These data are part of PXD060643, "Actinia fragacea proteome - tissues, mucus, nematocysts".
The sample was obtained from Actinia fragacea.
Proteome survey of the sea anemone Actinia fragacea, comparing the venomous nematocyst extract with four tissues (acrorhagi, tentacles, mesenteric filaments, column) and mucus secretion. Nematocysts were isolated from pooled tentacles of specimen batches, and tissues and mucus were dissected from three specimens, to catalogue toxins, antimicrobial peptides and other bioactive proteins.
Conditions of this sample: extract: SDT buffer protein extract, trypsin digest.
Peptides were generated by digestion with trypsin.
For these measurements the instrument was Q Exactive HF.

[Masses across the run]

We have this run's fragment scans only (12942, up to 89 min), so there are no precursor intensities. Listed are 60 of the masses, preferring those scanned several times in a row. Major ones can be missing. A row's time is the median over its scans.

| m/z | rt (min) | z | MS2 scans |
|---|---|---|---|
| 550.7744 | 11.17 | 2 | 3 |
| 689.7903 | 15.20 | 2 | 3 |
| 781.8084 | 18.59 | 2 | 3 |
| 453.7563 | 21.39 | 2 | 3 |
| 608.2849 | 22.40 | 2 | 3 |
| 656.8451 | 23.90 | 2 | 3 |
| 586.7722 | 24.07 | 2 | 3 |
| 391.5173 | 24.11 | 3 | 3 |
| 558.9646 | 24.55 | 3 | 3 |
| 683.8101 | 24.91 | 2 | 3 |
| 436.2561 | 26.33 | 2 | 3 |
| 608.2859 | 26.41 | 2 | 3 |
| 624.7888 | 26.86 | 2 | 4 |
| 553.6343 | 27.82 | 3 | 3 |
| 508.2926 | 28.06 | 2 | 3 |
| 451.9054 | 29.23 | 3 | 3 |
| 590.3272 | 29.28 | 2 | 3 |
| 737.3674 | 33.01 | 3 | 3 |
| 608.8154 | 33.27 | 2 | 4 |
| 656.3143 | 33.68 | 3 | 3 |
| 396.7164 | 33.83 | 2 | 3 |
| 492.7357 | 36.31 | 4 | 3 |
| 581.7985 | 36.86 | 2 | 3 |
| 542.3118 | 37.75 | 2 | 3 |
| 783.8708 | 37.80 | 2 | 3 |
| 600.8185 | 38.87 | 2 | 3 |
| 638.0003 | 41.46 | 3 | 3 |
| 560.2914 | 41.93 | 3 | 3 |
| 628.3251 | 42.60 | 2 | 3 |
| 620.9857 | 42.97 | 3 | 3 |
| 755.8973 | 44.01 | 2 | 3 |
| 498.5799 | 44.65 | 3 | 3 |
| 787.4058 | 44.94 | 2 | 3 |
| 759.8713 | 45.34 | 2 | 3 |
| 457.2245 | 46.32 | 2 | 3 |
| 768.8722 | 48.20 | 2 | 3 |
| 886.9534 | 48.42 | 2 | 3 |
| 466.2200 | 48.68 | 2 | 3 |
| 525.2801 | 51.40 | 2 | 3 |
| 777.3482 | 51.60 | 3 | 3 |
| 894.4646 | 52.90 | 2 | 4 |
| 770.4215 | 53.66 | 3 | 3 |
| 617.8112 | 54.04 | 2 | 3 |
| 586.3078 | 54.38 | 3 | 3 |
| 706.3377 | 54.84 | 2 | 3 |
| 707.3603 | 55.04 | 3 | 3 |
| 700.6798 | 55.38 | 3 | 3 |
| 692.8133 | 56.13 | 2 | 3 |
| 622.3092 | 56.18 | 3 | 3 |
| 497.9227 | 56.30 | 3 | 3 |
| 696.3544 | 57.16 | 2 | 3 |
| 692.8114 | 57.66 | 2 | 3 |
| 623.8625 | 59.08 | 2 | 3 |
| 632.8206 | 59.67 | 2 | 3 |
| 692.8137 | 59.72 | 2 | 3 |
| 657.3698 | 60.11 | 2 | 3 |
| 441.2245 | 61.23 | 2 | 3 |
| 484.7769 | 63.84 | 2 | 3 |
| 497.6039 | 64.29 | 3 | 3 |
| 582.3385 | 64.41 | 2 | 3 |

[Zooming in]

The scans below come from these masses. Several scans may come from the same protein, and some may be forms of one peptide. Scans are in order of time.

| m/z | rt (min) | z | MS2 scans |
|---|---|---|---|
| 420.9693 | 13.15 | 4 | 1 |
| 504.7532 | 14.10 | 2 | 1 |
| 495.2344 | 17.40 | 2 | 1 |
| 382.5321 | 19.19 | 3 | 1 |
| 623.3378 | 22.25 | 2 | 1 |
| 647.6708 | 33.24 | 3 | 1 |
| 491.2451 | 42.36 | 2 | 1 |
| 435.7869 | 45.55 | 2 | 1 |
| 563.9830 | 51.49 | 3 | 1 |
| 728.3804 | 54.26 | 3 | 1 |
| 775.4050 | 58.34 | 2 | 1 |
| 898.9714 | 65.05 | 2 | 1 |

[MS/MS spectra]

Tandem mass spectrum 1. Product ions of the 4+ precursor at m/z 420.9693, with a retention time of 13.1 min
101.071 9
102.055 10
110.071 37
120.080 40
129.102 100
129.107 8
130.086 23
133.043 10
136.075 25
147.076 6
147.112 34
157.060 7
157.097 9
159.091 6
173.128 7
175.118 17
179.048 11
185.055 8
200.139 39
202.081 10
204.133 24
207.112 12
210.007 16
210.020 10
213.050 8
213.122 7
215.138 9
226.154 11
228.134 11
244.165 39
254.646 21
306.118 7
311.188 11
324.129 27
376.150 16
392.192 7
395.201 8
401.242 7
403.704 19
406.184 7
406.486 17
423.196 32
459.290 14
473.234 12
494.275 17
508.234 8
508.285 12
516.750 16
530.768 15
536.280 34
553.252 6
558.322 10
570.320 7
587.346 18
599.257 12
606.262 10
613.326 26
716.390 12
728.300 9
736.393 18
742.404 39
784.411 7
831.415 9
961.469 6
Fragment ions: 147.112 = y1+, 244.165 = y2+, 459.290 = y4+, 587.346 = y5+, 716.390 = y6+, 831.415 = y7+, 473.234 = y8++, 516.750 = y9++, 324.129 = b3+, 423.196 = b4+, 536.280 = b5+, 736.393 = b7+, 129.102 = y1-H2O+, 130.086 = y1-NH3+, 226.154 = y2-H2O+, 570.320 = y5-NH3+, 508.234 = y9-NH3++, 306.118 = b3-H2O+, 395.201 = a4+, 508.285 = a5+, 101.071 = Q immonium, 102.055 = E immonium, 110.071 = H immonium
Proposed peptide: GEHVLLSNDEQSKPK
Confidence: very strong

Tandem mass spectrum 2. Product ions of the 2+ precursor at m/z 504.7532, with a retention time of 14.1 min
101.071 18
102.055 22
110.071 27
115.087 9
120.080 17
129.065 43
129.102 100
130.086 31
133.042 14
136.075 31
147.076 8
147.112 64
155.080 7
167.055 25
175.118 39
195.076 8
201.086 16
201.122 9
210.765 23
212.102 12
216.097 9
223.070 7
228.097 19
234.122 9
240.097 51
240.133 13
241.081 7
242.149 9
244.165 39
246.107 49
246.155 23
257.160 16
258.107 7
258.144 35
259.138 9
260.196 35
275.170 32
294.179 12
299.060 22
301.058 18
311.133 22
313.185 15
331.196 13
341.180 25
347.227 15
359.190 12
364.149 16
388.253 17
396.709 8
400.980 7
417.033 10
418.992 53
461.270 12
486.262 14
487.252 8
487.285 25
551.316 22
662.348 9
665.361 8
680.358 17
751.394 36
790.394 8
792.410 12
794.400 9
Fragment ions: 147.112 = y1+, 275.170 = y2+, 388.253 = y3+, 551.316 = y4+, 680.358 = y5+, 751.394 = y6+, 258.107 = b2+, 129.102 = y1-H2O+, 130.086 = y1-NH3+, 257.160 = y2-H2O+, 258.144 = y2-NH3+, 662.348 = y5-H2O+, 240.097 = b2-H2O+, 241.081 = b2-NH3+, 311.133 = b3-H2O+, 102.055 = a1+, 364.149 = int(AEY), 101.071 = Q immonium, 136.075 = Y immonium
Proposed peptide: EQAEYIQK
Confidence: very strong

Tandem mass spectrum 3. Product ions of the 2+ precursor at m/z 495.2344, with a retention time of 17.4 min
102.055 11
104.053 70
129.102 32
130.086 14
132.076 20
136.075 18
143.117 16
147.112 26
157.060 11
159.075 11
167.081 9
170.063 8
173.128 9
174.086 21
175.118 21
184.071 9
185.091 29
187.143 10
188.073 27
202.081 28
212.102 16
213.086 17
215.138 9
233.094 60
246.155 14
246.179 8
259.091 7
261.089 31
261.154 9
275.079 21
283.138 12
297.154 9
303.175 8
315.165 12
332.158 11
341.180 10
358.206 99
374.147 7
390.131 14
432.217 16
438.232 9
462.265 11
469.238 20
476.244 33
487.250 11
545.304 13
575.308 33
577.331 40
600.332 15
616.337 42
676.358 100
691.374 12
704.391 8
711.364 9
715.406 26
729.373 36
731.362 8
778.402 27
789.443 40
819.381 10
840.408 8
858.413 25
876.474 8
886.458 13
Fragment ions: 147.112 = y1+, 261.154 = y2+, 358.206 = y3+, 487.250 = y4+, 600.332 = y5+, 729.373 = y6+, 858.413 = y7+, 261.089 = b2+, 390.131 = b3+, 129.102 = y1-H2O+, 130.086 = y1-NH3+, 341.180 = y3-NH3+, 469.238 = y4-H2O+, 711.364 = y6-H2O+, 840.408 = y7-H2O+, 233.094 = a2+, 102.055 = E immonium, 104.053 = M immonium
Proposed peptide: MEELEPNK
Confidence: very strong

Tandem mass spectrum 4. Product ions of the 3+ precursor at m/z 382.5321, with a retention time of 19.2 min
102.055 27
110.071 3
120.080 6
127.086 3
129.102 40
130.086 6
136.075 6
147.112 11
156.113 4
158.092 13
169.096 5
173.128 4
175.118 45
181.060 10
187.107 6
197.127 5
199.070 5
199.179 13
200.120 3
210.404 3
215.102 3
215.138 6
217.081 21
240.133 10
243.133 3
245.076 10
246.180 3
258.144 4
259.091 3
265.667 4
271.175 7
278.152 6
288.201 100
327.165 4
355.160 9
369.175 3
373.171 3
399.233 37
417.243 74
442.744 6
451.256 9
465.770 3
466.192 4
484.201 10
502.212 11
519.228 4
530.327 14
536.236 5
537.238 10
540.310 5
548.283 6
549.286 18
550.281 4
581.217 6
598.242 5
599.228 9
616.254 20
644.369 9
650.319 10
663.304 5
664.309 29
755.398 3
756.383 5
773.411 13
Fragment ions: 175.118 = y1+, 288.201 = y2+, 417.243 = y3+, 530.327 = y4+, 265.667 = y4++, 644.369 = y5+, 773.411 = y6+, 451.256 = y7++, 245.076 = b2+, 373.171 = b3+, 502.212 = b4+, 616.254 = b5+, 158.092 = y1-NH3+, 271.175 = y2-NH3+, 399.233 = y3-H2O+, 200.120 = y3-H2O++, 755.398 = y6-H2O+, 756.383 = y6-NH3+, 442.744 = y7-NH3++, 355.160 = b3-H2O+, 484.201 = b4-H2O+, 598.242 = b5-H2O+, 599.228 = b5-NH3+, 217.081 = a2+, 215.138 = int(LE-CO), 240.133 = int(EK-H2O), 243.133 = int(LE), 258.144 = int(EK), 102.055 = E immonium
Proposed peptide: DEKENLEIR
Confidence: very strong

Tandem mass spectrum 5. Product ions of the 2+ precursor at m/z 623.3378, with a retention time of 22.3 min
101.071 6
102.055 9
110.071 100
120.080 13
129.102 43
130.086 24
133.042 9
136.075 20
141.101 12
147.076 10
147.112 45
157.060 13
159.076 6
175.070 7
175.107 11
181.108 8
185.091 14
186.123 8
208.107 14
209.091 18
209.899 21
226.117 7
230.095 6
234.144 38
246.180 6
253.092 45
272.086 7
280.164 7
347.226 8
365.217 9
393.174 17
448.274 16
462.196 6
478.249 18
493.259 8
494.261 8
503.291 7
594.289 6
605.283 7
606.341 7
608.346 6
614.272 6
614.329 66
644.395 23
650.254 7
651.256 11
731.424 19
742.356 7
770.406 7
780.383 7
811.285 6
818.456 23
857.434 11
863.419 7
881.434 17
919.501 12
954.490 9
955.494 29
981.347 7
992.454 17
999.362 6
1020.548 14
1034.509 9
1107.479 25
Fragment ions: 147.112 = y1+, 234.144 = y2+, 347.226 = y3+, 448.274 = y4+, 644.395 = y6+, 731.424 = y7+, 818.456 = y8+, 919.501 = y9+, 1020.548 = y10+, 226.117 = b2+, 129.102 = y1-H2O+, 130.086 = y1-NH3+, 208.107 = b2-H2O+, 209.091 = b2-NH3+, 780.383 = b8-H2O+, 881.434 = b9-H2O+, 101.071 = a1+, 614.329 = precursor-H2O++
Proposed peptide: QPTTSSPVTISK
Confidence: very strong

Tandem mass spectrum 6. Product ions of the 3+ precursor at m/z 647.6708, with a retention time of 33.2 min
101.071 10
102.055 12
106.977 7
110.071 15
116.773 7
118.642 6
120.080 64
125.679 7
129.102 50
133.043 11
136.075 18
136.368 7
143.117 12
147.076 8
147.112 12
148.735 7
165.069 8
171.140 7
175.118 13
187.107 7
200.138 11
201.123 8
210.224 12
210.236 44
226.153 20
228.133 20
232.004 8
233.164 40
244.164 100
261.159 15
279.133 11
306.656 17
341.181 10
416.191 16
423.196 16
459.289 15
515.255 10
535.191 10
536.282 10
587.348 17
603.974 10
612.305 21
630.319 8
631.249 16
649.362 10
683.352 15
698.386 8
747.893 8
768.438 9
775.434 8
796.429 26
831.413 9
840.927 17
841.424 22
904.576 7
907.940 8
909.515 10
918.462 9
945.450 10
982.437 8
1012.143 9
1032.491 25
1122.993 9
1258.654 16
Against scan 1, the neutral mass is about 260.14 Da heavier. Recurring here: that scan's y1+, y2+, y4+, y5+ and y7+. Shifted by that mass: that scan's b4+ to 683.352 (b6+ here), b5+ to 796.429 (b7+ here).
Fragment ions: 147.112 = y1+, 244.164 = y2+, 459.289 = y4+, 587.348 = y5+, 831.413 = y7+, 945.450 = y8+, 1032.491 = y9+, 1258.654 = y11+, 747.893 = y13++, 840.927 = y15++, 261.159 = b2+, 683.352 = b6+, 796.429 = b7+, 909.515 = b8+, 129.102 = y1-H2O+, 226.153 = y2-H2O+, 698.386 = y6-H2O+, 233.164 = a2+, 768.438 = a7+, 201.123 = int(LS), 423.196 = int(GEHV), 101.071 = Q immonium, 102.055 = E immonium, 110.071 = H immonium, 120.080 = F immonium, 841.424 = y15++ isotope
Proposed peptide: LFGEHVLLSNDEQSKPK
Confidence: strong

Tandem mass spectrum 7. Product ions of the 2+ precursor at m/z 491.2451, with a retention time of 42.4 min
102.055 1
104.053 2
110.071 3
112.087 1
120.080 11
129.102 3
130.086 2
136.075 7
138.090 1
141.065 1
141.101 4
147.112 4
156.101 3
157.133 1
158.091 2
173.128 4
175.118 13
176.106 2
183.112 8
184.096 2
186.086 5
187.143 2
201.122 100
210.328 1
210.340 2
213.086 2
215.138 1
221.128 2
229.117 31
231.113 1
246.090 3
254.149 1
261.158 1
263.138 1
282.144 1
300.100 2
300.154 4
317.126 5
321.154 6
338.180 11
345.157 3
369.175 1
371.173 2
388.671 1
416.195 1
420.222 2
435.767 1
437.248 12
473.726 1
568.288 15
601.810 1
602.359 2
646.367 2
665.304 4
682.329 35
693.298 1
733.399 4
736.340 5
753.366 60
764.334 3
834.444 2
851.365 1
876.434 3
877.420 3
Fragment ions: 175.118 = y1+, 338.180 = y2+, 437.248 = y3+, 568.288 = y4+, 682.329 = y5+, 753.366 = y6+, 229.117 = b2+, 300.154 = b3+, 158.091 = y1-NH3+, 321.154 = y2-NH3+, 420.222 = y3-NH3+, 665.304 = y5-NH3+, 736.340 = y6-NH3+, 282.144 = b3-H2O+, 201.122 = a2+, 186.086 = int(AN), 231.113 = int(MV), 246.090 = int(NM), 263.138 = int(VY), 317.126 = int(ANM), 345.157 = int(NMV), 416.195 = int(ANMV), 104.053 = M immonium, 112.087 = R-NH3 immonium, 136.075 = Y immonium
Proposed peptide: DLANMVYR
Confidence: very strong

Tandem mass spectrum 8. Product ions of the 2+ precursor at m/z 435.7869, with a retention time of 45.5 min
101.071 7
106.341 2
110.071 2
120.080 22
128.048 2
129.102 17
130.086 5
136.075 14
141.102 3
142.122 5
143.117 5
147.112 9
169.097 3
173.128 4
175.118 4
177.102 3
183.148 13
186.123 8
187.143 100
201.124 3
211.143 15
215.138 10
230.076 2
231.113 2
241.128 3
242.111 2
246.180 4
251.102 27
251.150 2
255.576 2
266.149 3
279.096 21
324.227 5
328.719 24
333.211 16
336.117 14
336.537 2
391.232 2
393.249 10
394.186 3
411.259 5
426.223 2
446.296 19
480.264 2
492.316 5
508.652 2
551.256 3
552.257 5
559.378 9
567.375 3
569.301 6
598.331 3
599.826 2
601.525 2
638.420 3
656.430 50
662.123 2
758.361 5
Fragment ions: 147.112 = y1+, 246.180 = y2+, 333.211 = y3+, 446.296 = y4+, 559.378 = y5+, 656.430 = y6+, 328.719 = y6++, 215.138 = b2+, 129.102 = y1-H2O+, 130.086 = y1-NH3+, 638.420 = y6-H2O+, 187.143 = a2+, 173.128 = int(LS-CO), 183.148 = int(IP-CO), 201.124 = int(LS), 211.143 = int(IP), 324.227 = int(IPL), 411.259 = int(PLLS)
Proposed peptide: TIPLLSVK
Confidence: very strong

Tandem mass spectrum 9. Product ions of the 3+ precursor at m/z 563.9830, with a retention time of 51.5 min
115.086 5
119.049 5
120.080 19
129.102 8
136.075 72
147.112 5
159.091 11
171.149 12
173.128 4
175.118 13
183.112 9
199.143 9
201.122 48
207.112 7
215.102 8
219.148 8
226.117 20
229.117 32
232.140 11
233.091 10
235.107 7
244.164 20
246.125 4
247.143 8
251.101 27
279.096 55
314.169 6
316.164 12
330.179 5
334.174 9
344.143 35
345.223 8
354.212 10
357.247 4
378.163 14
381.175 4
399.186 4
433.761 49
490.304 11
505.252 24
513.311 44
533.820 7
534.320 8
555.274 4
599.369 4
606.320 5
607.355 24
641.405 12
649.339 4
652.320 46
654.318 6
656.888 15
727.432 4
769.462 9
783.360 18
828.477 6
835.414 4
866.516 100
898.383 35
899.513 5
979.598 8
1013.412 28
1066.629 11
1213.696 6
Fragment ions: 175.118 = y1+, 513.311 = y5+, 641.405 = y6+, 769.462 = y7+, 866.516 = y8+, 433.761 = y8++, 979.598 = y9+, 490.304 = y9++, 1066.629 = y10+, 533.820 = y10++, 1213.696 = y11+, 607.355 = y11++, 656.888 = y12++, 279.096 = b2+, 378.163 = b3+, 251.101 = a2+, 171.149 = int(VV-CO), 173.128 = int(SL-CO), 183.112 = int(SL-H2O), 199.143 = int(VV), 201.122 = int(SL), 207.112 = int(FS-CO), 215.102 = int(DV), 219.148 = int(VF-CO), 226.117 = int(PQ), 235.107 = int(FS), 247.143 = int(VF), 314.169 = int(DVV), 316.164 = int(VFS-H2O), 334.174 = int(VFS), 354.212 = int(PQK), 120.080 = F immonium, 136.075 = Y immonium, 534.320 = y10++ isotope
Proposed peptide: YDVVFSLPQKPGLAR
Confidence: very strong

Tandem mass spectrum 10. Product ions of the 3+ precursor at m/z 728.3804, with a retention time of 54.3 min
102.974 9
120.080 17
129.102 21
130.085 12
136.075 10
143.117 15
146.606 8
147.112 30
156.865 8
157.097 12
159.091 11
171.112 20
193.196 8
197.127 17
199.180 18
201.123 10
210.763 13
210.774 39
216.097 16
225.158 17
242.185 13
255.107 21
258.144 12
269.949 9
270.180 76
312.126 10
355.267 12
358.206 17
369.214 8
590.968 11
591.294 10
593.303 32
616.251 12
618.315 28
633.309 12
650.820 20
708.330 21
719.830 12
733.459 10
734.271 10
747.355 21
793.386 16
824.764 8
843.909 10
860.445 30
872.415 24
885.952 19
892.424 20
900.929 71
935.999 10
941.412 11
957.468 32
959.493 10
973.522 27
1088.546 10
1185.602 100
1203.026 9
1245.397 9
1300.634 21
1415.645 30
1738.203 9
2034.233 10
Fragment ions: 147.112 = y1+, 618.315 = y5+, 747.355 = y6+, 860.445 = y7+, 973.522 = y8+, 1088.546 = y9+, 1185.602 = y10+, 593.303 = y10++, 1300.634 = y11+, 650.820 = y11++, 1415.645 = y12+, 708.330 = y12++, 793.386 = y14++, 843.909 = y15++, 872.415 = y16++, 900.929 = y17++, 957.468 = y18++, 157.097 = b2+, 270.180 = b3+, 130.085 = y1-NH3+, 258.144 = y2-H2O+, 892.424 = y17-NH3++, 129.102 = a2+, 242.185 = a3+, 143.117 = int(GI-CO), 171.112 = int(GI), 216.097 = int(GGT)
Proposed peptide: VGIIGGTGIDDPDILEGRQ(deam)EK
Confidence: very strong

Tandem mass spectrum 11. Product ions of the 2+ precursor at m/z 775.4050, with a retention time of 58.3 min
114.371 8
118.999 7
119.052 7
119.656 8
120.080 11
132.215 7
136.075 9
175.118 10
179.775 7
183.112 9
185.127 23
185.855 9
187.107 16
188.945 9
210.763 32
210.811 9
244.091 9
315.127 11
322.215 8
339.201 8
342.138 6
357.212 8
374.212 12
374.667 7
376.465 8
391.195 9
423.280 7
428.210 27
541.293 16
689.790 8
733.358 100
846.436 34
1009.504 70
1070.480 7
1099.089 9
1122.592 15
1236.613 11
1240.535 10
Fragment ions: 175.118 = y1+, 374.212 = y3+, 733.358 = y6+, 846.436 = y7+, 1009.504 = y8+, 1122.592 = y9+, 1236.613 = y10+, 185.127 = b2+, 428.210 = b4+, 541.293 = b5+, 244.091 = int(EN), 315.127 = int(AEN), 391.195 = int(NIY), 120.080 = F immonium, 136.075 = Y immonium
Proposed peptide: IAENIYIPFDAQR
Confidence: very strong

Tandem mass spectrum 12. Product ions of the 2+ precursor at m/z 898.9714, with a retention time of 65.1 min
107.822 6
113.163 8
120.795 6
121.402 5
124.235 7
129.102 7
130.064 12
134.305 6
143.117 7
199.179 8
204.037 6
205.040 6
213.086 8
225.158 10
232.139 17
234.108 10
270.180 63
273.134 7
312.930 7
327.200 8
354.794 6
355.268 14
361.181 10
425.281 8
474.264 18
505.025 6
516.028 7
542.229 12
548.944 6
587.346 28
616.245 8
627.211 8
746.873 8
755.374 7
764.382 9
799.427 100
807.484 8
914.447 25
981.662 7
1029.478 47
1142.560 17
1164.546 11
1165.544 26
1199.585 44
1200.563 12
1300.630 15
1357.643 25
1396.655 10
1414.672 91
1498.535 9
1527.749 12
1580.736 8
Against scan 10, this peptide measures about 386.19 Da lighter. Recurring here: scan 10's b3+. Moved by the same mass, divided by the ion's charge: scan 10's y7+ to 474.264 (y4+ here), y10+ to 799.427 (y7+ here), y11+ to 914.447 (y8+ here), y12+ to 1029.478 (y9+ here), y18++ to 764.382 (y15++ here).
Fragment ions: 232.139 = y2+, 361.181 = y3+, 474.264 = y4+, 587.346 = y5+, 799.427 = y7+, 914.447 = y8+, 1029.478 = y9+, 1142.560 = y10+, 1199.585 = y11+, 1300.630 = y12+, 1357.643 = y13+, 1414.672 = y14+, 1527.749 = y15+, 764.382 = y15++, 270.180 = b3+, 1396.655 = y14-H2O+, 755.374 = y15-H2O++, 129.102 = a2+, 213.086 = int(DP)
Proposed peptide: VGIIGGTGIDDPDILEGR
Confidence: very strong

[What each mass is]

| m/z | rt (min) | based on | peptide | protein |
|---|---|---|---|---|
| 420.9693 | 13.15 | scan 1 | GEHVLLSNDEQSKPK | FK506-binding protein 5-like (A0A6P8HFQ2) |
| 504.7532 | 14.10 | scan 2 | EQAEYIQK | Aminopeptidase NAALADL1 (A0A6P8I5P1) |
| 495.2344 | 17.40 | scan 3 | MEELEPNK | FK506-binding protein 5-like (A0A6P8HFQ2) |
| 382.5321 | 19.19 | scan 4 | DEKENLEIR | Peptidyl-glycine alpha-amidating monooxygenase B-like isoform X1 (A0A6P8HEP5) |
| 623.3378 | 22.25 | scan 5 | QPTTSSPVTISK | Protein PRRC1-like (A0A6P8HYT2) |
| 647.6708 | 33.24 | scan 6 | LFGEHVLLSNDEQSKPK | FK506-binding protein 5-like (A0A6P8HFQ2) |
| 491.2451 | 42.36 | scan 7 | DLANMVYR | Uncharacterized protein LOC116287167 (A0A6P8GZS5) |
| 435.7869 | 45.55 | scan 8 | TIPLLSVK | Peptidyl-glycine alpha-amidating monooxygenase B-like isoform X1 (A0A6P8HEP5) |
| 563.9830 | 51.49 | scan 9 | YDVVFSLPQKPGLAR | Aminopeptidase NAALADL1 (A0A6P8I5P1) |
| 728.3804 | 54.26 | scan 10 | VGIIGGTGIDDPDILEGRQ(deam)EK | S-methyl-5'-thioadenosine phosphorylase (A0A6P8I522) |
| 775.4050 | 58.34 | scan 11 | IAENIYIPFDAQR | Protein-glucosylgalactosylhydroxylysine glucosidase (A0A6P8HET2) |
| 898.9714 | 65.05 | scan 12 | VGIIGGTGIDDPDILEGR | S-methyl-5'-thioadenosine phosphorylase (A0A6P8I522) |

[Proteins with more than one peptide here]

- Scans 1, 3 and 6: 3 peptides of FK506-binding protein 5-like (LOC116290839, A0A6P8HFQ2, Actinia tenebrosa). These scans cover residues 312-319 and 356-372 of its 643 residues.
- Scans 2 and 9: 2 peptides of Aminopeptidase NAALADL1 (LOC116299362, A0A6P8I5P1, Actinia tenebrosa). These scans cover residues 113-120 and 135-149 of its 758 residues.
- Scans 4 and 8: 2 peptides of Peptidyl-glycine alpha-amidating monooxygenase B-like isoform X1 (LOC116290559, A0A6P8HEP5, Actinia tenebrosa). These scans cover residues 46-54 and 375-382 of its 696 residues.
- Scans 10 and 12: 2 peptides of S-methyl-5'-thioadenosine phosphorylase (LOC116299159, A0A6P8I522, Actinia tenebrosa). These scans cover residues 8-28 of its 279 residues.